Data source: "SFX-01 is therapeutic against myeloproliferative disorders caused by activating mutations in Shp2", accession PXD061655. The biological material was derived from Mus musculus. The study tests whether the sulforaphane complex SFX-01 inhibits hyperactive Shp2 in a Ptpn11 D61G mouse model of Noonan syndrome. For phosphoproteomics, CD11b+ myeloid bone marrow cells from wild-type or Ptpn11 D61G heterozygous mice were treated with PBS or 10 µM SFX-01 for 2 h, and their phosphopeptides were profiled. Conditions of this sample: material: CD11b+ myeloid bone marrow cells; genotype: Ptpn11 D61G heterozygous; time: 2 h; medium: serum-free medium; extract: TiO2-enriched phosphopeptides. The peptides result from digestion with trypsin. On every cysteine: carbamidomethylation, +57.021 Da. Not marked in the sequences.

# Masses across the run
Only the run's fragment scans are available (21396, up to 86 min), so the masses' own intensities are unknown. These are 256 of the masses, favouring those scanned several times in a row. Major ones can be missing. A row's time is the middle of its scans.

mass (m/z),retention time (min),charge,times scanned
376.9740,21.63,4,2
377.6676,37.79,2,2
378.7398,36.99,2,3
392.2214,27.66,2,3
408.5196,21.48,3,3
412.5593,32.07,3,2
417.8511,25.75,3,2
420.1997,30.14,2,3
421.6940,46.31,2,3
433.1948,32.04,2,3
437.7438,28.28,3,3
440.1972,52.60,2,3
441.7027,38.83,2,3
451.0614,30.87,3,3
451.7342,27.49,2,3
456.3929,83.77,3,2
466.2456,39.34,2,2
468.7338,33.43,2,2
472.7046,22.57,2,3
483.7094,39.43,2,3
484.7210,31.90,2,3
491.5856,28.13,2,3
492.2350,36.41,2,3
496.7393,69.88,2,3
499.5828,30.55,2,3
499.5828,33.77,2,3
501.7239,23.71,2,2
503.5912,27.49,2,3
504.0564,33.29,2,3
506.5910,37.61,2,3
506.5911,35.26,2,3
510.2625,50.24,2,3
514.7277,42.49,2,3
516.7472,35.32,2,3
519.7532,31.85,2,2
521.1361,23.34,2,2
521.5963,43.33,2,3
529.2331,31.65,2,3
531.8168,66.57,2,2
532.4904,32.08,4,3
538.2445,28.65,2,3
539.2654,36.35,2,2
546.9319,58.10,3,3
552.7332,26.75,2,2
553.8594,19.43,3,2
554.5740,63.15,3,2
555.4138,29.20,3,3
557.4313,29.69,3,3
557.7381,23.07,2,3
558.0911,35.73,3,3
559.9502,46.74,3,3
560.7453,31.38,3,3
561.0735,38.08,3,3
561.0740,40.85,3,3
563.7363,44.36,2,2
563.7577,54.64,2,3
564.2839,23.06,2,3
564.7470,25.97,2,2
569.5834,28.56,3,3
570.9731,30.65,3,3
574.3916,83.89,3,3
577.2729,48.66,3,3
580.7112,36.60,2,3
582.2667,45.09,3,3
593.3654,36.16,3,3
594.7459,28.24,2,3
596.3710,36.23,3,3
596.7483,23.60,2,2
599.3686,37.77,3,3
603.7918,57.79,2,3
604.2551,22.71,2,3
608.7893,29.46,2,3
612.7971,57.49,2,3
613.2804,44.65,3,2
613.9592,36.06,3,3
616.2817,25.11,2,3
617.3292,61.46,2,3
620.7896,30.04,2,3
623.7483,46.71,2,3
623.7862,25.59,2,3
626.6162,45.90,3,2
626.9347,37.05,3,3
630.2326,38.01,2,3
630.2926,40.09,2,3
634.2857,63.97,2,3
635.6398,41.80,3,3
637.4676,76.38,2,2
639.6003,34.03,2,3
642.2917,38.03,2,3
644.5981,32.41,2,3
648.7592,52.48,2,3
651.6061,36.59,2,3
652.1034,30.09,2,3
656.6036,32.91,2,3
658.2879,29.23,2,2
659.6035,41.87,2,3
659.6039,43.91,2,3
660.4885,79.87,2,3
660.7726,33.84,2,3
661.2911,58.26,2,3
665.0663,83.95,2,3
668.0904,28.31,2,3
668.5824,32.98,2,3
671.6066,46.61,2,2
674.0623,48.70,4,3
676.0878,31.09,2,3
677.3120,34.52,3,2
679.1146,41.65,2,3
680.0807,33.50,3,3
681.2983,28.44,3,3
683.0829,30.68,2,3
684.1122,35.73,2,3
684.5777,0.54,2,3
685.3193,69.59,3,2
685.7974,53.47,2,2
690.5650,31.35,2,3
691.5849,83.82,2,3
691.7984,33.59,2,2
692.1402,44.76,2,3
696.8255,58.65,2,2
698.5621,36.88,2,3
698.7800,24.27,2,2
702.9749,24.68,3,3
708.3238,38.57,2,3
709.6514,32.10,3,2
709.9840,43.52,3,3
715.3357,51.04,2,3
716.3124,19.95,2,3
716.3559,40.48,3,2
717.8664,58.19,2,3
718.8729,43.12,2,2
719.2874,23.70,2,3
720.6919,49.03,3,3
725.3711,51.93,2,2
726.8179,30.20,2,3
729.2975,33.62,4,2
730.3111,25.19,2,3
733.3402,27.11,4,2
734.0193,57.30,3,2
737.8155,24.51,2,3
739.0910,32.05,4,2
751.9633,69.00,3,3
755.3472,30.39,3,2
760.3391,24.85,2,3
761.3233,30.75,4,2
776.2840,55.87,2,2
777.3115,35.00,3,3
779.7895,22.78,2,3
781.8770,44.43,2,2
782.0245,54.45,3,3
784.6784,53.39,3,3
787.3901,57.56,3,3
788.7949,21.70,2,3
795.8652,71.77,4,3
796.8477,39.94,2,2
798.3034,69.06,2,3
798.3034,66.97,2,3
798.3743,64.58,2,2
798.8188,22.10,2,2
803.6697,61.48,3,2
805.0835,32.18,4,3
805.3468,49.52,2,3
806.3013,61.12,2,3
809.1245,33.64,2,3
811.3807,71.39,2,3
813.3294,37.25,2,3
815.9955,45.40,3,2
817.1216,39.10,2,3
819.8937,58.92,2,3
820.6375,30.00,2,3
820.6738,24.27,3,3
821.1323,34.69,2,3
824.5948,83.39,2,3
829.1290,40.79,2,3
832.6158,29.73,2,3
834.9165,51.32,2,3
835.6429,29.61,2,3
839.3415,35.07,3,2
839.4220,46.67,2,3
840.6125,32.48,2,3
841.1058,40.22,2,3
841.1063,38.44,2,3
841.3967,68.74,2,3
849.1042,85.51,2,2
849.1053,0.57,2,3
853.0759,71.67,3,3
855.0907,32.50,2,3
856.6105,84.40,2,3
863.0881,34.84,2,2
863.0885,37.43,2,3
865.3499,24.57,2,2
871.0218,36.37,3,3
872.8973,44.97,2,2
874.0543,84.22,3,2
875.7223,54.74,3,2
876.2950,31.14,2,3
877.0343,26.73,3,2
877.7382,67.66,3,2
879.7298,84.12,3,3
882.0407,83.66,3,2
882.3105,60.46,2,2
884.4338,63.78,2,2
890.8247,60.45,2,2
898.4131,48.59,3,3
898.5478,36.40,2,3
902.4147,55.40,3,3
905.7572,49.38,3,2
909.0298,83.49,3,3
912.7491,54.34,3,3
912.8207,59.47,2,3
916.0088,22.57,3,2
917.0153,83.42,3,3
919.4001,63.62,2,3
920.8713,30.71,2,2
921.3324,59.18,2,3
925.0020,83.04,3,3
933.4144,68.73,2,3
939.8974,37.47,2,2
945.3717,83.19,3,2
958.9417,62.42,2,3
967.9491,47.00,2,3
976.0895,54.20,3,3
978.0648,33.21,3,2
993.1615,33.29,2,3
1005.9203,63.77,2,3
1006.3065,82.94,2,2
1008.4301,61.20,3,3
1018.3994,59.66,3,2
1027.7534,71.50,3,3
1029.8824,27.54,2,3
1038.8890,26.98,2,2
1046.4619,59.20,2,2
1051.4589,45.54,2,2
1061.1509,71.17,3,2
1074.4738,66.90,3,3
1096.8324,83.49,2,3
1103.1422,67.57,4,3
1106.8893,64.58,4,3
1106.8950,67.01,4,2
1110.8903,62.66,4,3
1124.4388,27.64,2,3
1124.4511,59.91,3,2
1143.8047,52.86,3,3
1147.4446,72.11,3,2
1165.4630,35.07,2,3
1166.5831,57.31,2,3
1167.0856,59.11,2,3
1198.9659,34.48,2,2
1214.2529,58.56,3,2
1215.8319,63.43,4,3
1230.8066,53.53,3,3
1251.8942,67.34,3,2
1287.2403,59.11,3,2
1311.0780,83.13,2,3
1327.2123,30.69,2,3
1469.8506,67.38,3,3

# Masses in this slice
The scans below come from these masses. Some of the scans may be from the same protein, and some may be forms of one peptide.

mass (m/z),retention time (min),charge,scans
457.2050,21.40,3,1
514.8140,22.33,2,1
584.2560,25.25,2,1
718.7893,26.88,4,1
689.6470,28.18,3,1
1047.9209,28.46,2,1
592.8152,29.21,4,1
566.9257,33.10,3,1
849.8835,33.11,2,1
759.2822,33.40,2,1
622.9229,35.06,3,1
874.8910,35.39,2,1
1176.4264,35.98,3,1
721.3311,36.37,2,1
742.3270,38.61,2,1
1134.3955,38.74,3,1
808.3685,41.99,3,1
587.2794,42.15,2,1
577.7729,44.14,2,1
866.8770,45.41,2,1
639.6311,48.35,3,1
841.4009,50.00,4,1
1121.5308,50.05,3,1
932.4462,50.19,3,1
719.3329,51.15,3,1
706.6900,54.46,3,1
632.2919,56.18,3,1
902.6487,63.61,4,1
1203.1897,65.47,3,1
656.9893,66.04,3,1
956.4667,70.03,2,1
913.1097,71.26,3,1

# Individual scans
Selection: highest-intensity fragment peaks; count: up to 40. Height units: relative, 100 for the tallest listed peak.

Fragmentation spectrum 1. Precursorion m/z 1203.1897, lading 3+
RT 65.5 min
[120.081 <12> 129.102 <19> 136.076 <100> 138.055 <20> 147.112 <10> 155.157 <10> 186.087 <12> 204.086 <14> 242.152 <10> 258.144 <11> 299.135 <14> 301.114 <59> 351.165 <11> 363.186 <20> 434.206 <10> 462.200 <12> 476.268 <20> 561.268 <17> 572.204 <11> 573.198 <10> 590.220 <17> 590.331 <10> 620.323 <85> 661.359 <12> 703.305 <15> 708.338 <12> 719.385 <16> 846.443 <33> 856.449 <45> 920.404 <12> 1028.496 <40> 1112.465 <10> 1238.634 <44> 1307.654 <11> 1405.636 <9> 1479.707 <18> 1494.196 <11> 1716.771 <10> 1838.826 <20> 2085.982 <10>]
Best match: GSYNGQIGWFPSNYVTEEGDS(+79.97)PLGDHVGSLSEK isolated at M+1
Assignment confidence: leaning
Lower-ranked matches: GS(+79.97)YN(+0.98)GQIGWFPSNYVTEEGDSPLGDHVGSLSEK (doubtful)
Protein: SH2/SH3 adapter protein Nck1 (Nck1, Q99M51)
Annotated peaks for the first candidate: 147.112 y1 | 363.186 y3 | 476.268 y4 | 620.323 y6 | 719.385 y7 | 856.449 y8 | 1028.496 y10 | 1238.634 y12 | 1405.636 y13 | 129.102 y1-H2O | 258.144 y2-H2O | 1307.654 y13-H3PO4 | 1479.707 y15-H3PO4 | 1838.826 y18-H3PO4 | 590.220 b6-NH3 | 703.305 b7-NH3 | 186.087 internal-GQ | 299.135 internal-PSN | 462.200 internal-PSNY | 561.268 internal-PSNYV | 120.081 F immonium | 136.076 Y immonium

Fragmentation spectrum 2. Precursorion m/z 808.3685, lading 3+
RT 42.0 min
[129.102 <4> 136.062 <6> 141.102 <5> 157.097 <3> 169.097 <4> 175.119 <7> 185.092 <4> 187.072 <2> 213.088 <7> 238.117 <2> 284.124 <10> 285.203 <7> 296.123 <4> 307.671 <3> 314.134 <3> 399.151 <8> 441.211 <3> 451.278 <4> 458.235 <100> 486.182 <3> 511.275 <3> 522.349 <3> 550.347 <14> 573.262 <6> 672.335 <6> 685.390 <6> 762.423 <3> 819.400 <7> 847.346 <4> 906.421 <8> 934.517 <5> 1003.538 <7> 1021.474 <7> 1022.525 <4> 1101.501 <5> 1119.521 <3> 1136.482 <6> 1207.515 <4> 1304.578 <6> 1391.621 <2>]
Best match: RKPS(+79.97)VPDTASPADDSFVDPGER
Assignment confidence: fairly confident
Lower-ranked matches: none close
Protein: SH2/SH3 adapter protein Nck1 (Nck1, Q99M51)
Annotated peaks: 175.119 y1 | 458.235 y4 | 573.262 y5 | 672.335 y6 | 819.400 y7 | 906.421 y8 | 1021.474 y9 | 1136.482 y10 | 1207.515 y11 | 1304.578 y12 | 1391.621 y13 | 285.203 b2 | 1119.521 b10 | 441.211 y4-NH3 | 451.278 b4-H3PO4 | 550.347 b5-H3PO4 | 762.423 b7-H3PO4 | 934.517 b9-H3PO4 | 1101.501 b10-H2O | 511.275 b10-H3PO4++ | 141.102 internal-PA-CO | 157.097 internal-SP-CO | 169.097 internal-PA | 185.092 internal-SP | 187.072 internal-AD | 213.088 internal-PD | 284.124 internal-PAD | 296.123 internal-PDT-H2O | 314.134 internal-PDT | 399.151 internal-PADD | 486.182 internal-PADDS

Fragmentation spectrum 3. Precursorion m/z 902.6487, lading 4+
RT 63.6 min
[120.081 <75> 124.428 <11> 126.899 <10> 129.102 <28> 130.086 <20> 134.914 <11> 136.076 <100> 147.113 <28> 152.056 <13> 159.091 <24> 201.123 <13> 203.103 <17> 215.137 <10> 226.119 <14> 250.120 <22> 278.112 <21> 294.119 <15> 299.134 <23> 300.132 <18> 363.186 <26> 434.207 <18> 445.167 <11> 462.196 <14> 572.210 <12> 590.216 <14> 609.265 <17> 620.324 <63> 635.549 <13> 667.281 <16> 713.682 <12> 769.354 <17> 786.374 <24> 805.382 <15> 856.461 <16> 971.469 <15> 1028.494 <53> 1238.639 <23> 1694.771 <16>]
Best match: GSYNGQIGWFPSNYVTEEGDS(+79.97)PLGDHVGSLSEK isolated at M+1
Assignment confidence: doubtful
Lower-ranked matches: GSYNGQIGWFPS(+79.97)NYVTEEGDSPLGDHVGSLSEK isolated at M+1 (doubtful); GS(+79.97)YNGQIGWFPSNYVTEEGDSPLGDHVGSLSEK isolated at M+1 (doubtful)
Positional isomers that this scan does not fully resolve.
Protein: SH2/SH3 adapter protein Nck1 (Nck1, Q99M51), if the peptide is right
Annotated peaks for the first candidate: 147.113 y1 | 363.186 y3 | 620.324 y6 | 856.461 y8 | 971.469 y9 | 1028.494 y10 | 1238.639 y12 | 129.102 y1-H2O | 130.086 y1-NH3 | 590.216 b6-NH3 | 201.123 internal-VT | 250.120 internal-YN-CO | 278.112 internal-YN | 299.134 internal-PSN | 300.132 internal-NGQ | 462.196 internal-PSNY | 120.081 F immonium | 136.076 Y immonium | 159.091 W immonium

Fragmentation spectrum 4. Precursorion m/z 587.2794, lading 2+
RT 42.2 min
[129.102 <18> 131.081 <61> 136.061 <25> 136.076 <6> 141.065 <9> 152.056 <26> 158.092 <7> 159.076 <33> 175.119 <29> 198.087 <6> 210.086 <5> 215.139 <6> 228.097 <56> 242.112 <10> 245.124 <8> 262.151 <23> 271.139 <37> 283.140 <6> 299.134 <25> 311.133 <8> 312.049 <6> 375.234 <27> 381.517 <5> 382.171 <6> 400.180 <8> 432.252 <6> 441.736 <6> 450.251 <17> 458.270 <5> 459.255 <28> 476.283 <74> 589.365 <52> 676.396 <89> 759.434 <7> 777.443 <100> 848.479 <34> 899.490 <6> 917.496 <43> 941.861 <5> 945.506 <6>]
Best match: SAS(+79.97)ATSLTLSR
Assignment confidence: confident
Lower-ranked matches: none close
Protein: Protein Atg16l2 (Atg16l2, Q6KAU8)
Annotated peaks: 175.119 y1 | 262.151 y2 | 375.234 y3 | 476.283 y4 | 589.365 y5 | 676.396 y6 | 777.443 y7 | 848.479 y8 | 159.076 b2 | 158.092 y1-NH3 | 245.124 y2-NH3 | 458.270 y4-H2O | 459.255 y4-NH3 | 759.434 y7-H2O | 917.496 y9-H3PO4 | 141.065 b2-H2O | 228.097 b3-H3PO4 | 299.134 b4-H3PO4 | 400.180 b5-H3PO4 | 131.081 a2 | 215.139 internal-LT

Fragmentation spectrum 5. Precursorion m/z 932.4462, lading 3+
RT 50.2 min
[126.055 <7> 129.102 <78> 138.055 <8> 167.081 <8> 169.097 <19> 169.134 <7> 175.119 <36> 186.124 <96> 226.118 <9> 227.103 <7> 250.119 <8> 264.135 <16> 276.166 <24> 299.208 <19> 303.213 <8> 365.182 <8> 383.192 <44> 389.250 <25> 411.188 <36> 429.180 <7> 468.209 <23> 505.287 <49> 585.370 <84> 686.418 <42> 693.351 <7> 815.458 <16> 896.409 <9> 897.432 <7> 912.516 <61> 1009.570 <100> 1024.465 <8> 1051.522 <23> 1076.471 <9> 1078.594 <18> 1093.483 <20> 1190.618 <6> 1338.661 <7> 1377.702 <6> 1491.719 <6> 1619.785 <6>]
Best match: (-17.03)-QDAIGKPPPSSTSAGNQS(+79.97)PPETPVLTR
Assignment confidence: fairly confident
Lower-ranked matches: none close
Protein: Protein kinase C binding protein 1 (Zmynd8, Q80Y82)
Annotated peaks: 175.119 y1 | 276.166 y2 | 389.250 y3 | 585.370 y5 | 686.418 y6 | 815.458 y7 | 912.516 y8 | 1009.570 y9 | 505.287 y9++ | 411.188 b4 | 468.209 b5 | 693.351 b7 | 1491.719 b16 | 1619.785 b17 | 186.124 y3-H2O++ | 1078.594 y10-H3PO4 | 1377.702 y13-H3PO4 | 1051.522 y21-H3PO4++ | 383.192 a4 | 227.103 internal-PE | 299.208 internal-IGK

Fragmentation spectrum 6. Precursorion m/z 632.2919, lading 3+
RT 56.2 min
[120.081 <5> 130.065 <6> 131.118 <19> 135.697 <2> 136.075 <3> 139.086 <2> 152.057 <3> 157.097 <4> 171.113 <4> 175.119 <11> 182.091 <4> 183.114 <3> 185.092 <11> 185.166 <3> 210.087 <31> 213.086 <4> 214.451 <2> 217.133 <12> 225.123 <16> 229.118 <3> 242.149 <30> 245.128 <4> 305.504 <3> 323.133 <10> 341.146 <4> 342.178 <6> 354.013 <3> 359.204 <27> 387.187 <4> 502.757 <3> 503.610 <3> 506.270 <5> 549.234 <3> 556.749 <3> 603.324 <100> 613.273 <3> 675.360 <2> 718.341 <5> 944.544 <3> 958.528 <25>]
Best match: LQPSSS(+79.97)PETGLDPFPSR
Assignment confidence: tentative
Lower-ranked matches: LQPSS(+79.97)SPETGLDPFPSR (doubtful); LQPSSSPET(+79.97)GLDPFPSR (doubtful); LQPS(+79.97)SSPETGLDPFPSR (doubtful)
Positional isomers that this scan does not fully resolve.
Protein: Ataxin-2-like protein (Atxn2l, Q7TQH0)
Annotated peaks for the first candidate: 175.119 y1 | 359.204 y3 | 506.270 y4 | 603.324 y5 | 242.149 b2 | 342.178 y3-NH3 | 225.123 b2-NH3 | 157.097 internal-PS-CO | 171.113 internal-GL | 185.092 internal-PS | 213.086 internal-DP | 217.133 internal-PF-CO | 229.118 internal-LD | 245.128 internal-PF | 387.187 internal-TGLD | 120.081 F immonium

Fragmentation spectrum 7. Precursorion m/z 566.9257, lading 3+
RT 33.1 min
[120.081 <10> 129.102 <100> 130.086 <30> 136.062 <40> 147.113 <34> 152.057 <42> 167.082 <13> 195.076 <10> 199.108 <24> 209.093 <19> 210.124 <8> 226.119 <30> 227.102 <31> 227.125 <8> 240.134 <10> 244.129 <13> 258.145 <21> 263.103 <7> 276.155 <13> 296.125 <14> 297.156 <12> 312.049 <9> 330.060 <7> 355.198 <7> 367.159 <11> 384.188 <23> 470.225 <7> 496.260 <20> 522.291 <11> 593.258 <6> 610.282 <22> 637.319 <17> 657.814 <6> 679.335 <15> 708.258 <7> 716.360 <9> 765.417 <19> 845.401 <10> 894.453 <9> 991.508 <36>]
Best match: DKAS(+79.97)PEPEKDFVEK
Assignment confidence: confident
Lower-ranked matches: none close
Protein: Protein kinase C binding protein 1 (Zmynd8, Q80Y82)
Annotated peaks: 147.113 y1 | 276.155 y2 | 522.291 y4 | 637.319 y5 | 765.417 y6 | 894.453 y7 | 991.508 y8 | 496.260 y8++ | 244.129 b2 | 708.258 b6 | 129.102 y1-H2O | 130.086 y1-NH3 | 258.145 y2-H2O | 679.335 y12-H3PO4++ | 226.119 b2-H2O | 227.102 b2-NH3 | 297.156 b3-H2O | 384.188 b4-H3PO4 | 610.282 b6-H3PO4 | 263.103 internal-DF | 355.198 internal-PEK | 470.225 internal-PEKD | 716.360 internal-PEKDFV | 120.081 F immonium

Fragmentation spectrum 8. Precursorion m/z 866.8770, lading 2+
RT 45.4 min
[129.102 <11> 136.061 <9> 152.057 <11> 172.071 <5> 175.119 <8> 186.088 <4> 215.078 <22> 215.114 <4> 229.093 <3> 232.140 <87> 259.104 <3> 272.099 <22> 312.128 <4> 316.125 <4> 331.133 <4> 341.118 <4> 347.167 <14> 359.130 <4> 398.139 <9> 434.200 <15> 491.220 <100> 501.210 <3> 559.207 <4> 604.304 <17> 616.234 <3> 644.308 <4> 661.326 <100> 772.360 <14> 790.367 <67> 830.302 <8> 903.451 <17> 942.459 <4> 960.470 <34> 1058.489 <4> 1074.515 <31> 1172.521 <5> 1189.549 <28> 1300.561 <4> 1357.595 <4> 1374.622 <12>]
Best match: (+43.01)-GGGGSGQDNGLEGLGSDGR
Assignment confidence: leaning
Lower-ranked matches: none close
Protein: U1 small nuclear ribonucleoprotein 70 kDa (Snrnp70, Q62376), if the peptide is right
Annotated peaks: 175.119 y1 | 232.140 y2 | 347.167 y3 | 434.200 y4 | 491.220 y5 | 604.304 y6 | 661.326 y7 | 790.367 y8 | 903.451 y9 | 960.470 y10 | 1074.515 y11 | 1189.549 y12 | 1374.622 y14 | 215.078 b3 | 272.099 b4 | 359.130 b5 | 830.302 b10 | 215.114 y2-NH3 | 772.360 y8-H2O | 942.459 y10-H2O | 1172.521 y12-NH3 | 1357.595 y14-NH3 | 341.118 b5-H2O | 398.139 b6-H2O | 331.133 a5 | 172.071 internal-NG | 186.088 internal-GQ | 259.104 internal-GGGS

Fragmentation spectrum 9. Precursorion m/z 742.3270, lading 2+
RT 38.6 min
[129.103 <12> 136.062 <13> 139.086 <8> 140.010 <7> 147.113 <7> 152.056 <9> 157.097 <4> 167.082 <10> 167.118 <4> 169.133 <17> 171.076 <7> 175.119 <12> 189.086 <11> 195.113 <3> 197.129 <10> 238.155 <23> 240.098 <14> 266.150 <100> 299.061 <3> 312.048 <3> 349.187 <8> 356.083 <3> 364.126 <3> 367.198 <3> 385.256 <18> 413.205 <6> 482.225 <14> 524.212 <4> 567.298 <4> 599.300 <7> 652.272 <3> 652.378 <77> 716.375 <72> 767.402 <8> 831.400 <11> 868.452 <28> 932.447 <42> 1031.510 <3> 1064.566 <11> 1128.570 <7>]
Best match: STS(+79.97)PVTDPSM(+15.99)PIR
Assignment confidence: confident
Lower-ranked matches: none close
Protein: ETS-related transcription factor Elf-4 (Elf4, Q9Z2U4)
Annotated peaks: 175.119 y1 | 385.256 y3 | 716.375 y6 | 831.400 y7 | 932.447 y8 | 1031.510 y9 | 1128.570 y10 | 189.086 b2 | 356.083 b3 | 652.378 y6-CH4SO | 767.402 y7-CH4SO | 868.452 y8-CH4SO | 1064.566 y10-CH4SO | 599.300 y11-H3PO4++ | 171.076 b2-H2O | 364.126 internal-S(+79.97)PV | 413.205 internal-PVTD

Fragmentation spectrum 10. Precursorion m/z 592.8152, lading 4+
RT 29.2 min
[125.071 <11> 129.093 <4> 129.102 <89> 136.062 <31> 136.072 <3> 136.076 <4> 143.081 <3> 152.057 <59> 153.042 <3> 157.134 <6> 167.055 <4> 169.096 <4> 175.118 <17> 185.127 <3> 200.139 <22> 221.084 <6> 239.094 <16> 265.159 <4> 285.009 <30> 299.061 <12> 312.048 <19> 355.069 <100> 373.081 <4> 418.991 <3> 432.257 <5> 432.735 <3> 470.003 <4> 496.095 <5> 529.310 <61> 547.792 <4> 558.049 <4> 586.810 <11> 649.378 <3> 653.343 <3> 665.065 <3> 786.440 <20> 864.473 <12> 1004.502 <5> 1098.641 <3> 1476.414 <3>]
Best match: IAKPIRPGQHPAAS(+79.97)PTHPGTVR
Assignment confidence: fairly confident
Lower-ranked matches: none close
Protein: Kinesin-1 heavy chain (Kif5b, Q61768)
Annotated peaks: 175.118 y1 | 432.257 y4 | 529.310 y5 | 265.159 y5++ | 864.473 y8 | 432.735 y8++ | 185.127 b2 | 1098.641 b10 | 586.810 y12-H3PO4++ | 157.134 a2 | 649.378 internal-PIRPGQ

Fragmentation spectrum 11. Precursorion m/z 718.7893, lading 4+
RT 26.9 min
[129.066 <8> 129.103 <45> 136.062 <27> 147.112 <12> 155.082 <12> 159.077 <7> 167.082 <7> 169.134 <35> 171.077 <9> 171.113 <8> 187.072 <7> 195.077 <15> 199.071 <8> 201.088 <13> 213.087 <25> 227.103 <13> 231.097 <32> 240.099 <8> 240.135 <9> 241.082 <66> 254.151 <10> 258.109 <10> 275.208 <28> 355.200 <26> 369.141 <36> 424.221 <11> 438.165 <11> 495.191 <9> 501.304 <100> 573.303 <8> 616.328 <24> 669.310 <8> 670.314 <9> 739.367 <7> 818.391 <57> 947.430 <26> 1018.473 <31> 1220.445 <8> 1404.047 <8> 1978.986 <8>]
Best match: EEQSGPVDEKGNDS(+79.97)DGEAESDDPEKK isolated at M+1
Assignment confidence: leaning
Lower-ranked matches: EEQS(+79.97)GPVDEKGNDSDGEAESDDPEKK isolated at M+1 (doubtful)
Positional isomers that this scan does not fully resolve.
Protein: Vacuolar protein sorting-associated protein 4B (Vps4b, P46467)
Annotated peaks for the first candidate: 147.112 y1 | 275.208 y2 | 501.304 y4 | 616.328 y5 | 818.391 y7 | 947.430 y8 | 1018.473 y9 | 129.103 y1-H2O | 241.082 b2-H2O | 369.141 b3-H2O | 231.097 a2 | 155.082 internal-GP | 159.077 internal-GE-CO | 187.072 internal-GE | 201.088 internal-EA | 213.087 internal-DP | 227.103 internal-PE | 240.099 internal-EQ-H2O | 254.151 internal-GPV | 258.109 internal-EQ | 355.200 internal-PEK

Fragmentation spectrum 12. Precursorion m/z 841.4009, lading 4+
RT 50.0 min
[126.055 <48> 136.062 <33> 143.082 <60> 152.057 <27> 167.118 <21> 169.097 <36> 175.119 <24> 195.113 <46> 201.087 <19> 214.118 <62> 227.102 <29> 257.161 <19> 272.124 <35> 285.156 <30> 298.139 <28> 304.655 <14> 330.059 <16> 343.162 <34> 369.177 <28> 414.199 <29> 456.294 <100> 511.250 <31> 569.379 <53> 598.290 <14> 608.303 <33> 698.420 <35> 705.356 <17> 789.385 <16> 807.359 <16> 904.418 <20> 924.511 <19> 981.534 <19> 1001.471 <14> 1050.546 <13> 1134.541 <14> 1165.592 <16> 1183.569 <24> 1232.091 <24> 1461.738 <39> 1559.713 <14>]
Best match: AAAAEPPPPPPPPPREDDPAQDS(+79.97)GPEELPLAR isolated at M+1
Assignment confidence: confident
Lower-ranked matches: none close
Protein: Retinoblastoma-associated protein (Rb1, P13405)
Annotated peaks: 175.119 y1 | 456.294 y4 | 569.379 y5 | 698.420 y6 | 924.511 y8 | 981.534 y9 | 1559.713 y14 | 143.082 b2 | 214.118 b3 | 285.156 b4 | 414.199 b5 | 511.250 b6 | 608.303 b7 | 705.356 b8 | 1165.592 y11-H3PO4 | 1461.738 y14-H3PO4 | 1134.541 y21-H3PO4++ | 257.161 a4 | 167.118 internal-PP-CO | 169.097 internal-PA | 195.113 internal-PP | 201.087 internal-AE | 227.102 internal-EP | 272.124 internal-AAE | 298.139 internal-AEP | 343.162 internal-AAAE | 369.177 internal-AAEP

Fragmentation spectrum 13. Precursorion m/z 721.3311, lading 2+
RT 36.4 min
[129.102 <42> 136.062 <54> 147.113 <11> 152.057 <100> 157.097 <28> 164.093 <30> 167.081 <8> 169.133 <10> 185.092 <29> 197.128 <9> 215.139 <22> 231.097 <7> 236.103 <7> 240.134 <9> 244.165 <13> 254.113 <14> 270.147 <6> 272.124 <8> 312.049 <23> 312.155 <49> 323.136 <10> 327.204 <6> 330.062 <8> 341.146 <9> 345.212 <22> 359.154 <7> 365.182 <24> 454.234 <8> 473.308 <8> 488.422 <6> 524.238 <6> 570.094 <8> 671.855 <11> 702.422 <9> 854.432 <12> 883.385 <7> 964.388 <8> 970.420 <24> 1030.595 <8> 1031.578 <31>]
Best match: SPSSLSANVTSS(+79.97)PK
Assignment confidence: leaning
Lower-ranked matches: SPSSLSANVTS(+79.97)SPK (doubtful); SPSSLSANVT(+79.97)SSPK (doubtful)
Positional isomers that this scan does not fully resolve.
Protein: Ubiquitin carboxyl-terminal hydrolase 32 (Usp32, F8VPZ3)
Annotated peaks for the first candidate: 147.113 y1 | 244.165 y2 | 883.385 y8 | 970.420 y9 | 185.092 b2 | 272.124 b3 | 359.154 b4 | 129.102 y1-H2O | 167.081 b2-H2O | 254.113 b3-H2O | 341.146 b4-H2O | 454.234 b5-H2O | 157.097 a2

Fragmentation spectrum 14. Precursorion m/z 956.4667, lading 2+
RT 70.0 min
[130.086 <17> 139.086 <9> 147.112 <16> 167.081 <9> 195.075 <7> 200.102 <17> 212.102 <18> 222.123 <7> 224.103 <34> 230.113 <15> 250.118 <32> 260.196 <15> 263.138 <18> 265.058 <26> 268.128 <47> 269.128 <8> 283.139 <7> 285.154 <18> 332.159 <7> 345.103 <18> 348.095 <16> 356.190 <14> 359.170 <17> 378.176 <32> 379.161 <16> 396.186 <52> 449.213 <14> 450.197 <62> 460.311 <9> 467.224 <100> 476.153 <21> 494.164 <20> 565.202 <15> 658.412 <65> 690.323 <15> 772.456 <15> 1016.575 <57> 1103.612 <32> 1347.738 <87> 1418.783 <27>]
Best match: S(+79.97)PTQAPFSPFNPTSLIK
Assignment confidence: confident
Lower-ranked matches: none close
Protein: ETS-related transcription factor Elf-4 (Elf4, Q9Z2U4)
Annotated peaks: 147.112 y1 | 260.196 y2 | 460.311 y4 | 658.412 y6 | 772.456 y7 | 1016.575 y9 | 1103.612 y10 | 1347.738 y12 | 1418.783 y13 | 265.058 b2 | 494.164 b4 | 565.202 b5 | 130.086 y1-NH3 | 167.081 b2-H3PO4 | 268.128 b3-H3PO4 | 348.095 b3-H2O | 396.186 b4-H3PO4 | 476.153 b4-H2O | 467.224 b5-H3PO4 | 200.102 internal-QA | 212.102 internal-NP | 230.113 internal-TQ | 332.159 internal-PFS | 359.170 internal-PFN | 690.323 internal-PFSPFN

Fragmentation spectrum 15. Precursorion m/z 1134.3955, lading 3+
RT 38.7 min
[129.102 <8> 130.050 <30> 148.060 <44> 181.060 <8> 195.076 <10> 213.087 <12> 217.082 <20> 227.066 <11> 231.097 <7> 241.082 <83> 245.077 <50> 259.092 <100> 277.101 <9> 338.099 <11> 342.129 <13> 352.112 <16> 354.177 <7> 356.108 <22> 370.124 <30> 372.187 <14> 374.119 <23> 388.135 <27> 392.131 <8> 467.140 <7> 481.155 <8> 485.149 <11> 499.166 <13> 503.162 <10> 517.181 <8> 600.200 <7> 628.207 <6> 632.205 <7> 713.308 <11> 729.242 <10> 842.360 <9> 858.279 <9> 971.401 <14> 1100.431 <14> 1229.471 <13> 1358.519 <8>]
Best match: KNEPEDEEEEEEEEEEEDDEEEEEDEE isolated at M+2
Assignment confidence: fairly confident
Lower-ranked matches: none close
Protein: High mobility group protein B2 (Hmgb2, P30681)
Annotated peaks: 148.060 y1 | 277.101 y2 | 392.131 y3 | 372.187 b3 | 713.308 b6 | 842.360 b7 | 971.401 b8 | 1100.431 b9 | 1229.471 b10 | 1358.519 b11 | 130.050 y1-H2O | 259.092 y2-H2O | 374.119 y3-H2O | 503.162 y4-H2O | 632.205 y5-H2O | 354.177 b3-H2O | 217.082 internal-ED-CO | 227.066 internal-ED-H2O | 245.077 internal-ED | 342.129 internal-PED | 370.124 internal-EEE-H2O | 388.135 internal-EEE

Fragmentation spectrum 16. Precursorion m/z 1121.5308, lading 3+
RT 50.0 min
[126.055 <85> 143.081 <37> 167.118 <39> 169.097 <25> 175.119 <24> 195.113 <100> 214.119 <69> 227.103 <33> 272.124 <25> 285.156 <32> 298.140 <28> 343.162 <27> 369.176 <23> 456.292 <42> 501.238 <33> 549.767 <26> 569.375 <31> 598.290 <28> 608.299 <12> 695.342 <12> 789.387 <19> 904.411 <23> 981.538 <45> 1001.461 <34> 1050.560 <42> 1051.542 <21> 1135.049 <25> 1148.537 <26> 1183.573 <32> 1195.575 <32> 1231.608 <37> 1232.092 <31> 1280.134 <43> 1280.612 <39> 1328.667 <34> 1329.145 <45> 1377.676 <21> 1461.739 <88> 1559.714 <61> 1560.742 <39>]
Best match: AAAAEPPPPPPPPPREDDPAQDS(+79.97)GPEELPLAR isolated at M+1
Assignment confidence: fairly confident
Lower-ranked matches: none close
Protein: Retinoblastoma-associated protein (Rb1, P13405)
Annotated peaks: 175.119 y1 | 456.292 y4 | 569.375 y5 | 981.538 y9 | 1148.537 y10 | 1559.714 y14 | 143.081 b2 | 214.119 b3 | 285.156 b4 | 608.299 b7 | 1050.560 y10-H3PO4 | 1461.739 y14-H3PO4 | 1231.608 y23-H3PO4++ | 1280.134 y24-H3PO4++ | 1328.667 y25-H3PO4++ | 167.118 internal-PP-CO | 169.097 internal-PA | 195.113 internal-PP | 227.103 internal-EP | 272.124 internal-AAE | 298.140 internal-AEP | 343.162 internal-AAAE | 369.176 internal-AAEP

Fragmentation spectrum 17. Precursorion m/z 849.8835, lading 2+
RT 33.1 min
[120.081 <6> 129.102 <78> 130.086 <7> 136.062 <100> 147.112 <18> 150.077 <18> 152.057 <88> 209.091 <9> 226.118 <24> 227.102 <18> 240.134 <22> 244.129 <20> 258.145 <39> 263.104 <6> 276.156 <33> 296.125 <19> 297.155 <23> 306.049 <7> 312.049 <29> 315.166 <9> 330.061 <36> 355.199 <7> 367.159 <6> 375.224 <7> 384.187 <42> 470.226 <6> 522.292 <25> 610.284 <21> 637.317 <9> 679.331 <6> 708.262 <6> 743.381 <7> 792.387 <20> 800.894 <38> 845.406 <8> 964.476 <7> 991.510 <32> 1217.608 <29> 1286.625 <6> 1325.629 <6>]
The same neutral mass as scan 7, at another charge and at about the same time. Shared peaks include scan 7's b2, b6, y1, y2, y4, y5 and y8.
Best match: DKAS(+79.97)PEPEKDFVEK
Assignment confidence: confident
Lower-ranked matches: none close
Protein: Protein kinase C binding protein 1 (Zmynd8, Q80Y82)
Annotated peaks: 147.112 y1 | 276.156 y2 | 375.224 y3 | 522.292 y4 | 637.317 y5 | 991.510 y8 | 1217.608 y10 | 244.129 b2 | 315.166 b3 | 708.262 b6 | 129.102 y1-H2O | 130.086 y1-NH3 | 258.145 y2-H2O | 1286.625 y11-H3PO4 | 679.331 y12-H3PO4++ | 743.381 y13-H3PO4++ | 226.118 b2-H2O | 227.102 b2-NH3 | 297.155 b3-H2O | 384.187 b4-H3PO4 | 610.284 b6-H3PO4 | 964.476 b9-H3PO4 | 1325.629 b12-H3PO4 | 800.894 precursor-H3PO4++ | 263.104 internal-DF | 355.199 internal-PEK | 470.226 internal-PEKD | 120.081 F immonium

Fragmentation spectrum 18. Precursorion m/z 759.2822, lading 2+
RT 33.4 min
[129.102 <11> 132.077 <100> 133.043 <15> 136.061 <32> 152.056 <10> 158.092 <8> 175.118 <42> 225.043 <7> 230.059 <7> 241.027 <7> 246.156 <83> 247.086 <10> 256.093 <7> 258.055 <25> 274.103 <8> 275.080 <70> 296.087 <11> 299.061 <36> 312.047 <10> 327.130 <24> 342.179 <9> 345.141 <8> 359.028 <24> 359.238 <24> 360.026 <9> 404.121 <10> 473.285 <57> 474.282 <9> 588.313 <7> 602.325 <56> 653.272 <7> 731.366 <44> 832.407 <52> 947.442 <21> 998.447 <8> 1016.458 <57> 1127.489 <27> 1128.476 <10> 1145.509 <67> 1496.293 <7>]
Best match: NCES(+79.97)DTEENIAR
Assignment confidence: confident
Lower-ranked matches: none close
Protein: Death-associated protein kinase 2 (Dapk2, Q8VDF3)
Annotated peaks: 175.118 y1 | 246.156 y2 | 359.238 y3 | 473.285 y4 | 602.325 y5 | 731.366 y6 | 832.407 y7 | 947.442 y8 | 275.080 b2 | 404.121 b3 | 158.092 y1-NH3 | 1016.458 y9-H3PO4 | 1145.509 y10-H3PO4 | 653.272 y11-H3PO4++ | 258.055 b2-NH3 | 247.086 a2 | 133.043 C(cam) immonium

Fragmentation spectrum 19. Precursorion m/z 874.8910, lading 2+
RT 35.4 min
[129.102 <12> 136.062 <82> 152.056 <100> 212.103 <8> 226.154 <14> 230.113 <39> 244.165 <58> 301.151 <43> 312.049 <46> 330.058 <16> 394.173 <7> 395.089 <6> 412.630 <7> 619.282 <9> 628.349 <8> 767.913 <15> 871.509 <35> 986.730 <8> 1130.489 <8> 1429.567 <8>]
Best match: TQAAGPSS(+79.97)PPRPPT(+79.97)PK
Assignment confidence: leaning
Lower-ranked matches: TQAAGPS(+79.97)SPPRPPT(+79.97)PK (doubtful)
Positional isomers that this scan does not fully resolve.
Protein: DNA repair protein XRCC1 (Xrcc1, Q60596)
Annotated peaks for the first candidate: 244.165 y2 | 619.282 y5 | 230.113 b2 | 301.151 b3 | 1130.489 b11 | 129.102 y1-H2O | 226.154 y2-H2O | 871.509 y8-H3PO4 | 212.103 b2-H2O

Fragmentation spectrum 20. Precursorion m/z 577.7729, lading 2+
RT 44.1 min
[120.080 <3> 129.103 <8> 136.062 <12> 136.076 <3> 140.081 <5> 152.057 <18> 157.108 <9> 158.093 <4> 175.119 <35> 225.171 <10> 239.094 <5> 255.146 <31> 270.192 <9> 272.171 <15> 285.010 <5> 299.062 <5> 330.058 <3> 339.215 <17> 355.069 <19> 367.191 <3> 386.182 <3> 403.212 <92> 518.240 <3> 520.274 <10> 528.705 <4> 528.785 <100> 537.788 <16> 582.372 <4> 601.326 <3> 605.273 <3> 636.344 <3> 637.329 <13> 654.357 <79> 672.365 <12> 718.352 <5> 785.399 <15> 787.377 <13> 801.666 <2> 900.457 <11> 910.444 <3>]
Best match: RIS(+79.97)LSDMPR
Assignment confidence: confident
Lower-ranked matches: none close
Protein: Protein kinase C binding protein 1 (Zmynd8, Q80Y82)
Annotated peaks: 175.119 y1 | 272.171 y2 | 403.212 y3 | 518.240 y4 | 605.273 y5 | 718.352 y6 | 270.192 b2 | 157.108 y1-H2O | 158.093 y1-NH3 | 255.146 y2-NH3 | 386.182 y3-NH3 | 787.377 y7-H3PO4 | 900.457 y8-H3PO4 | 339.215 b3-H3PO4 | 654.357 b6-H3PO4 | 785.399 b7-H3PO4 | 528.785 precursor-H3PO4++

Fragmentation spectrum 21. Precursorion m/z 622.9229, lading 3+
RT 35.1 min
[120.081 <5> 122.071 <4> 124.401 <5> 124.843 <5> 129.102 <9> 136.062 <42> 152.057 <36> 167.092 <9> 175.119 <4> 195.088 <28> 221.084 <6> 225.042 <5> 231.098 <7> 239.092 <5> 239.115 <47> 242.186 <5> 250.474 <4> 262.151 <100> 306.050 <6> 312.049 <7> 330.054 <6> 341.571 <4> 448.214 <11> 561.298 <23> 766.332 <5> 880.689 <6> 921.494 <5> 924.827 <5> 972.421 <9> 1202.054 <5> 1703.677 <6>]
Best match: THS(+79.97)FENVNCHLADSR
Assignment confidence: fairly confident
Lower-ranked matches: none close
Protein: DENN domain-containing protein 4C (Dennd4c, A6H8H2)
Annotated peaks: 175.119 y1 | 262.151 y2 | 448.214 y4 | 561.298 y5 | 972.421 y8 | 239.115 b2 | 120.081 F immonium

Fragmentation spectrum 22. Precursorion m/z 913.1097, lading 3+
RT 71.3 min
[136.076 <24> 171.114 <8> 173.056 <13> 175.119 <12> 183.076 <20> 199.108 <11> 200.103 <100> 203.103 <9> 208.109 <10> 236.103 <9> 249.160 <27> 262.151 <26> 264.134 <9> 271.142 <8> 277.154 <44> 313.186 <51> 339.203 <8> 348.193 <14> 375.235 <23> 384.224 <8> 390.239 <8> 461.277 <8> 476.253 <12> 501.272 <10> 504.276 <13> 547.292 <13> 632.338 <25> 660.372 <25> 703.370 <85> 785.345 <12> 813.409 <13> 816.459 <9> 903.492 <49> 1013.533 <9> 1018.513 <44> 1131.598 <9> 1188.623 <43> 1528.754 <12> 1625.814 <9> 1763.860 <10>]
Best match: AQLYLAPTSS(+79.97)PPNEGLDSLAQELSR
Assignment confidence: leaning
Lower-ranked matches: AQLYLAPTS(+79.97)SPPNEGLDSLAQELSR (doubtful); AQLYLAPT(+79.97)SSPPNEGLDSLAQELSR (doubtful)
Positional isomers that this scan does not fully resolve.
Protein: Centrobin (Cntrob, Q8CB62)
Annotated peaks for the first candidate: 175.119 y1 | 262.151 y2 | 375.235 y3 | 504.276 y4 | 632.338 y5 | 703.370 y6 | 816.459 y7 | 903.492 y8 | 1018.513 y9 | 1131.598 y10 | 1188.623 y11 | 1528.754 y14 | 1625.814 y15 | 813.409 y15++ | 200.103 b2 | 313.186 b3 | 476.253 b4 | 660.372 b6 | 183.076 b2-NH3 | 171.114 internal-GL | 199.108 internal-PT | 249.160 internal-LY-CO | 277.154 internal-LY | 348.193 internal-YLA | 390.239 internal-LYL | 461.277 internal-LYLA | 136.076 Y immonium

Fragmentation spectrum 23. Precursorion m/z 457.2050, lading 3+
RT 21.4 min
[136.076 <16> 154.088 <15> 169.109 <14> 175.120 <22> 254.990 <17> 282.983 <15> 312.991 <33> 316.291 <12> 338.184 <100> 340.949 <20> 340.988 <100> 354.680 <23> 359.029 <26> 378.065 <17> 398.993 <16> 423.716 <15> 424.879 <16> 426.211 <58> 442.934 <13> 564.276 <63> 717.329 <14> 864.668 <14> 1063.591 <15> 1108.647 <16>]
Best match: RGPDRGS(+79.97)PEYR
Assignment confidence: fairly confident
Lower-ranked matches: none close
Protein: CCAAT/enhancer-binding protein delta (Cebpd, Q00322)
Annotated peaks: 175.120 y1 | 338.184 y2 | 564.276 y4 | 426.211 b4 | 423.716 y7-H3PO4++ | 354.680 b7-H3PO4++ | 136.076 Y immonium

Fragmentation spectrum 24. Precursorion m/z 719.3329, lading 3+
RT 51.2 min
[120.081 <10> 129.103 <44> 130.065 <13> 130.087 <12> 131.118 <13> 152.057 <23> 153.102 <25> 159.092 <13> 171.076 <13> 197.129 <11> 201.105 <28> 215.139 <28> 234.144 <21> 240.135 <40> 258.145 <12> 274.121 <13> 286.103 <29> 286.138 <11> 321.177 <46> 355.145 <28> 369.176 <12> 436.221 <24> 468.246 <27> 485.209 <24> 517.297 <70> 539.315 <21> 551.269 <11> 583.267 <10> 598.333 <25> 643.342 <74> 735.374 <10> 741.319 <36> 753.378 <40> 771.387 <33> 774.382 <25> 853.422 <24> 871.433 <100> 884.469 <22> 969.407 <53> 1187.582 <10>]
Best match: EKEVDGLLTSDPMGS(+79.97)PVSSK
Assignment confidence: fairly confident
Lower-ranked matches: none close
Protein: Ataxin-2-like protein (Atxn2l, Q7TQH0)
Annotated peaks: 234.144 y2 | 321.177 y3 | 517.297 y5 | 741.319 y7 | 969.407 y9 | 485.209 y9++ | 258.145 b2 | 771.387 b7 | 884.469 b8 | 1187.582 b11 | 129.103 y1-H2O | 130.087 y1-NH3 | 643.342 y7-H3PO4 | 774.382 y8-H3PO4 | 871.433 y9-H3PO4 | 436.221 y9-H3PO4++ | 240.135 b2-H2O | 369.176 b3-H2O | 468.246 b4-H2O | 583.267 b5-H2O | 753.378 b7-H2O | 197.129 internal-PV | 215.139 internal-LT | 286.138 internal-DGL

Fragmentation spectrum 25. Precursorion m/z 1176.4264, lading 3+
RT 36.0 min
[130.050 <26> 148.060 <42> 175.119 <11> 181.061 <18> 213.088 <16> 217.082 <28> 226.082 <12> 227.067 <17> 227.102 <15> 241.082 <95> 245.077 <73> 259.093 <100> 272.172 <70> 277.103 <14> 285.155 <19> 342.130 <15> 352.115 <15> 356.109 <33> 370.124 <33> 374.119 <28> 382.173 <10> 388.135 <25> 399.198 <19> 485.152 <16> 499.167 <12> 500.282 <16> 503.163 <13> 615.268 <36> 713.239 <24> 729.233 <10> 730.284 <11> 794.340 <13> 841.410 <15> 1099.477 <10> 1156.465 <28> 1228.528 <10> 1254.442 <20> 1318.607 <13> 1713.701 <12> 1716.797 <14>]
Best match: KKNEPEDEEEEEEEEEEEDDEEEEEDEE
Assignment confidence: tentative
Lower-ranked matches: none close
Protein: High mobility group protein B2 (Hmgb2, P30681), if the peptide is right
Annotated peaks: 148.060 y1 | 277.103 y2 | 500.282 b4 | 841.410 b7 | 1099.477 b9 | 1228.528 b10 | 130.050 y1-H2O | 259.093 y2-H2O | 374.119 y3-H2O | 503.163 y4-H2O | 342.130 internal-PED | 370.124 internal-EEE-H2O | 388.135 internal-EEE

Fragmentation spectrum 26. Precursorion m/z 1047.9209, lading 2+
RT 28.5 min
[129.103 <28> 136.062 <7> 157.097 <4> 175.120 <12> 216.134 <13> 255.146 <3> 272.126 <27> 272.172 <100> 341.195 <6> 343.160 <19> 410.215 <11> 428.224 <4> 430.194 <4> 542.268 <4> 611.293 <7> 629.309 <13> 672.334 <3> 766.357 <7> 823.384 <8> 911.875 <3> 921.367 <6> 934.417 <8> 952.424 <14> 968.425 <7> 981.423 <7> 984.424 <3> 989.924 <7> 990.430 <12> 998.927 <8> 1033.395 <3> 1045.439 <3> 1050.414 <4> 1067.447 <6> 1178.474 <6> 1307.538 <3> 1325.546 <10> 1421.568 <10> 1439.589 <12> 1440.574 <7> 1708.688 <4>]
Best match: KSGASCPSSKNSS(+79.97)PNSS(+79.97)PR
Assignment confidence: tentative
Lower-ranked matches: KSGASCPSSKNS(+79.97)SPNSS(+79.97)PR (doubtful); KSGAS(+79.97)CPSSKNSSPNSS(+79.97)PR (doubtful); KSGASCPSS(+79.97)KNSSPNSS(+79.97)PR (doubtful)
Positional isomers that this scan does not fully resolve.
Protein: Ubiquitin carboxyl-terminal hydrolase 32 (Usp32, F8VPZ3), if the peptide is right
Annotated peaks for the first candidate: 175.120 y1 | 272.172 y2 | 216.134 b2 | 341.195 y3-H3PO4 | 428.224 y4-H3PO4 | 542.268 y5-H3PO4 | 255.146 b3-H2O | 911.875 b18-H3PO4++ | 998.927 precursor-H3PO4++ | 272.126 internal-PSS

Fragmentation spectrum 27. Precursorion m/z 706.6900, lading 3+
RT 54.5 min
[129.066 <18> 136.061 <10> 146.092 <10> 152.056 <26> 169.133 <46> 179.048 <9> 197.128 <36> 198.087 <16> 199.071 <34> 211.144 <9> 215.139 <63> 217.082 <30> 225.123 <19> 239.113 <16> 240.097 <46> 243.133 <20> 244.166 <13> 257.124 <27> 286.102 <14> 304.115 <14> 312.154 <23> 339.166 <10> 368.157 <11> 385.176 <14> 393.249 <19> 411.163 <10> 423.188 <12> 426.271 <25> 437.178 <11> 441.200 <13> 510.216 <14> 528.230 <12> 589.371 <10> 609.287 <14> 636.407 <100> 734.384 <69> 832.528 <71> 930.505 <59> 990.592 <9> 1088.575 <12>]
Best match: ELSESVQQQSAPVPLIS(+79.97)PK isolated at M+1
Assignment confidence: fairly confident
Lower-ranked matches: none close
Protein: Protein kinase C binding protein 1 (Zmynd8, Q80Y82)
Annotated peaks: 244.166 y2 | 411.163 y3 | 734.384 y6 | 930.505 y8 | 1088.575 y10 | 243.133 b2 | 426.271 y4-H3PO4 | 636.407 y6-H3PO4 | 832.528 y8-H3PO4 | 990.592 y10-H3PO4 | 225.123 b2-H2O | 312.154 b3-H2O | 441.200 b4-H2O | 528.230 b5-H2O | 215.139 a2 | 169.133 internal-PV-CO | 197.128 internal-PV | 199.071 internal-SE-H2O | 211.144 internal-PL | 217.082 internal-SE | 257.124 internal-QQ | 286.102 internal-SES-H2O | 304.115 internal-SES

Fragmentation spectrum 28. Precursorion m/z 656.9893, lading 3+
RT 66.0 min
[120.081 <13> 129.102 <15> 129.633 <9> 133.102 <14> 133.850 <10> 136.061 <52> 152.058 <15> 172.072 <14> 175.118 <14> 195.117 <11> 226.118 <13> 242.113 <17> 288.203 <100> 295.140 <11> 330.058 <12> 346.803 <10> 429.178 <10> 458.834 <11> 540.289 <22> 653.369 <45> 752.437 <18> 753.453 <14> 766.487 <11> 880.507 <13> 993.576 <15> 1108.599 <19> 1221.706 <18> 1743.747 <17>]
Best match: (+42.01)-AQNS(+79.97)PQLDIQVLHDLR
Assignment confidence: confident
Lower-ranked matches: none close
Protein: TGF-beta-activated kinase 1 and MAP3K7-binding protein 3 (Tab3, Q571K4)
Annotated peaks: 175.118 y1 | 288.203 y2 | 540.289 y4 | 653.369 y5 | 752.437 y6 | 880.507 y7 | 993.576 y8 | 1108.599 y9 | 1221.706 y10 | 242.113 b2 | 226.118 internal-PQ

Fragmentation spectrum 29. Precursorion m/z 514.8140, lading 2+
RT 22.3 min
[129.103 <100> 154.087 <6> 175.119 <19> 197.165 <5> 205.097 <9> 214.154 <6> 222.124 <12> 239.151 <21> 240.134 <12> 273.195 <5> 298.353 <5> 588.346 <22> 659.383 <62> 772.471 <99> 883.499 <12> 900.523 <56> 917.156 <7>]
Best match: KQVQKLER
Assignment confidence: fairly confident
Lower-ranked matches: none close
Protein: Probable ATP-dependent RNA helicase DDX20 (Ddx20, Q9JJY4)
Annotated peaks: 175.119 y1 | 772.471 y6 | 900.523 y7 | 883.499 y7-NH3 | 239.151 b2-H2O | 240.134 b2-NH3

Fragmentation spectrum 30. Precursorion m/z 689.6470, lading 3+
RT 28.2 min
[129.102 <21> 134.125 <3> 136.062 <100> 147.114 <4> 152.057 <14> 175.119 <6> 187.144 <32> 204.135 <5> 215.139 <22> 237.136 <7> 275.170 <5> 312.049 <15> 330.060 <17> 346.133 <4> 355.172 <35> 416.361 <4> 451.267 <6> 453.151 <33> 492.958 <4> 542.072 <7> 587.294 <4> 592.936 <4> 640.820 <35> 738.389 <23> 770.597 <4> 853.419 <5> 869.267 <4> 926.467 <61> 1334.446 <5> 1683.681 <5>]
Best match: TLVHS(+79.97)SSDGHIDPQHTAGK
Assignment confidence: doubtful
Lower-ranked matches: TLVHSS(+79.97)SDGHIDPQHTAGK (doubtful); TLVHSSS(+79.97)DGHIDPQHTAGK (doubtful)
Positional isomers that this scan does not fully resolve.
Protein: TGF-beta-activated kinase 1 and MAP3K7-binding protein 3 (Tab3, Q571K4)
Annotated peaks for the first candidate: 147.114 y1 | 204.135 y2 | 275.170 y3 | 738.389 y7 | 853.419 y8 | 215.139 b2 | 451.267 b4 | 129.102 y1-H2O | 187.144 a2

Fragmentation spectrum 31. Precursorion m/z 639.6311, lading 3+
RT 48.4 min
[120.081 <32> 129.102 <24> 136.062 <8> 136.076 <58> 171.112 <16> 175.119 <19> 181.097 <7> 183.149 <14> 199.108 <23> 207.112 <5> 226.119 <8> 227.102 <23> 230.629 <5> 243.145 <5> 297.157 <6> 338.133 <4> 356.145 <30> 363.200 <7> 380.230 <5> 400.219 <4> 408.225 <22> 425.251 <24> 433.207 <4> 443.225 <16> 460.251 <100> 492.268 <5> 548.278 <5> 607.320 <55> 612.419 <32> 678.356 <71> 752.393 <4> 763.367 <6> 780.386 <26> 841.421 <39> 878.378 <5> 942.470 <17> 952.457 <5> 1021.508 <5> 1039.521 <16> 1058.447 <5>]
Best match: KNS(+79.97)LPEEPTYAFPTSR
Assignment confidence: confident
Lower-ranked matches: none close
Protein: Cas scaffolding protein family member 4 (Cass4, Q08EC4)
Annotated peaks: 175.119 y1 | 363.200 y3 | 460.251 y4 | 230.629 y4++ | 607.320 y5 | 678.356 y6 | 841.421 y7 | 942.470 y8 | 1039.521 y9 | 243.145 b2 | 443.225 y4-NH3 | 1021.508 y9-H2O | 226.119 b2-NH3 | 425.251 b4-H3PO4 | 780.386 b7-H3PO4 | 1058.447 b9-H2O | 171.112 internal-PT-CO | 181.097 internal-PT-H2O | 199.108 internal-PT | 227.102 internal-PE | 338.133 internal-PEE-H2O | 356.145 internal-PEE | 433.207 internal-PTYA | 120.081 F immonium | 136.076 Y immonium

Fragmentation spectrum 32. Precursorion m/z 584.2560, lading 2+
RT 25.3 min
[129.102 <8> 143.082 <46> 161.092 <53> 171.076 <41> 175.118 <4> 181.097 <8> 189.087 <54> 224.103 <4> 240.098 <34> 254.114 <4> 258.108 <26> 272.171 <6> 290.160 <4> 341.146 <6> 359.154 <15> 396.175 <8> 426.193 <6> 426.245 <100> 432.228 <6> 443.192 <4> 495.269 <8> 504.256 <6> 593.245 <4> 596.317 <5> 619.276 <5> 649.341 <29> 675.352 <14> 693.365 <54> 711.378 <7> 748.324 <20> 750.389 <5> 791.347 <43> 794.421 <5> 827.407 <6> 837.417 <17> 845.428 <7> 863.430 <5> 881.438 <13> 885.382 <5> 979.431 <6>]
Best match: STSTPTS(+79.97)PGPR
Assignment confidence: confident
Lower-ranked matches: none close
Protein: Ataxin-2-like protein (Atxn2l, Q7TQH0)
Annotated peaks: 175.118 y1 | 272.171 y2 | 426.245 y4 | 593.245 y5 | 791.347 y7 | 396.175 y7++ | 979.431 y9 | 189.087 b2 | 495.269 y5-H3PO4 | 596.317 y6-H3PO4 | 693.365 y7-H3PO4 | 794.421 y8-H3PO4 | 881.438 y9-H3PO4 | 171.076 b2-H2O | 258.108 b3-H2O | 359.154 b4-H2O | 161.092 a2

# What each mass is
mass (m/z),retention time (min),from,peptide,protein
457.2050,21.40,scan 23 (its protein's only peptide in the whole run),RGPDRGS(+79.97)PEYR,Cebpd (rests on one peptide)
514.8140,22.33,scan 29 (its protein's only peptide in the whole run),KQVQKLER,Ddx20 (rests on one peptide)
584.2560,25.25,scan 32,STSTPTS(+79.97)PGPR,Atxn2l
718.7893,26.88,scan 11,EEQSGPVDEKGNDS(+79.97)DGEAESDDPEKK isolated at M+1 (site uncertain),Vps4b
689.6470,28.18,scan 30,TLVHS(+79.97)SSDGHIDPQHTAGK (site uncertain),Tab3
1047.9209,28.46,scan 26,KSGASCPSSKNSS(+79.97)PNSS(+79.97)PR (only a guess),"Usp32, if the peptide is right"
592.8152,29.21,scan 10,IAKPIRPGQHPAAS(+79.97)PTHPGTVR,Kif5b
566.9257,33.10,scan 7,DKAS(+79.97)PEPEKDFVEK,Zmynd8
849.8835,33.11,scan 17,DKAS(+79.97)PEPEKDFVEK,Zmynd8
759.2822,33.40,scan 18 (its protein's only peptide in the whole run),NCES(+79.97)DTEENIAR,Dapk2 (rests on one peptide)
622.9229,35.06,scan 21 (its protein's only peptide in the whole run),THS(+79.97)FENVNCHLADSR,Dennd4c (rests on one peptide)
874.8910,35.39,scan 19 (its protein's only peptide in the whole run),TQAAGPSS(+79.97)PPRPPT(+79.97)PK (site uncertain),Xrcc1 (rests on one peptide)
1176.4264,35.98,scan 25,KKNEPEDEEEEEEEEEEEDDEEEEEDEE (uncertain),"Hmgb2, if the peptide is right"
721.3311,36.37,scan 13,SPSSLSANVTSS(+79.97)PK (site uncertain),Usp32
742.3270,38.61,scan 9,STS(+79.97)PVTDPSM(+15.99)PIR,Elf4
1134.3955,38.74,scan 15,KNEPEDEEEEEEEEEEEDDEEEEEDEE isolated at M+2,Hmgb2
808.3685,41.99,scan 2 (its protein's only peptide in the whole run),RKPS(+79.97)VPDTASPADDSFVDPGER,Nck1 (rests on one peptide)
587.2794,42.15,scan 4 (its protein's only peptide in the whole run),SAS(+79.97)ATSLTLSR,Atg16l2 (rests on one peptide)
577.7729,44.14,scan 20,RIS(+79.97)LSDMPR,Zmynd8
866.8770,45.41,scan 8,(+43.01)-GGGGSGQDNGLEGLGSDGR (uncertain),"Snrnp70, if the peptide is right"
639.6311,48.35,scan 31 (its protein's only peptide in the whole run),KNS(+79.97)LPEEPTYAFPTSR,Cass4 (rests on one peptide)
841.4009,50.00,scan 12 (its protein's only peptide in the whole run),AAAAEPPPPPPPPPREDDPAQDS(+79.97)GPEELPLAR isolated at M+1,Rb1 (rests on one peptide)
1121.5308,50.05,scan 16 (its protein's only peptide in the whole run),AAAAEPPPPPPPPPREDDPAQDS(+79.97)GPEELPLAR isolated at M+1,Rb1 (rests on one peptide)
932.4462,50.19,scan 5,(-17.03)-QDAIGKPPPSSTSAGNQS(+79.97)PPETPVLTR,Zmynd8
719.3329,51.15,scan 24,EKEVDGLLTSDPMGS(+79.97)PVSSK,Atxn2l
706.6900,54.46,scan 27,ELSESVQQQSAPVPLIS(+79.97)PK isolated at M+1,Zmynd8
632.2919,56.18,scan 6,LQPSSS(+79.97)PETGLDPFPSR (site uncertain),Atxn2l
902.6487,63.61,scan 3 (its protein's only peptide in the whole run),GSYNGQIGWFPSNYVTEEGDS(+79.97)PLGDHVGSLSEK isolated at M+1 (only a guess),"Nck1, if the peptide is right (rests on one peptide)"
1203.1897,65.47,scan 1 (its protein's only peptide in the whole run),GSYNGQIGWFPSNYVTEEGDS(+79.97)PLGDHVGSLSEK isolated at M+1 (modification uncertain),Nck1 (rests on one peptide)
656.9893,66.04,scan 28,(+42.01)-AQNS(+79.97)PQLDIQVLHDLR,Tab3
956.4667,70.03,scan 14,S(+79.97)PTQAPFSPFNPTSLIK,Elf4
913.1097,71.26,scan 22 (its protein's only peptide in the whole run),AQLYLAPTSS(+79.97)PPNEGLDSLAQELSR (site uncertain),Cntrob (rests on one peptide)

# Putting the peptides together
- Scans 1 and 2: 2 peptides of SH2/SH3 adapter protein Nck1 (Nck1, Q99M51). These scans cover residues 82-103 and 146-178 of its 377 residues. Scan 3 may belong here too.
- Scans 5, 7, 17, 20 and 27: 4 peptides of Protein kinase C binding protein 1 (Zmynd8, Q80Y82). These scans cover residues 447-455, 557-575, 691-704 and 766-792 of its 1255 residues.
- Scans 6, 24 and 32: 3 peptides of Ataxin-2-like protein (Atxn2l, Q7TQH0). These scans cover residues 557-573, 583-602 and 681-691 of its 1049 residues.
- Scans 9 and 14: 2 peptides of ETS-related transcription factor Elf-4 (Elf4, Q9Z2U4). These scans cover residues 185-197 and 633-649 of its 655 residues.
- Scans 28 and 30: 2 peptides of TGF-beta-activated kinase 1 and MAP3K7-binding protein 3 (Tab3, Q571K4). These scans cover residues 2-17 and 97-115 of its 716 residues.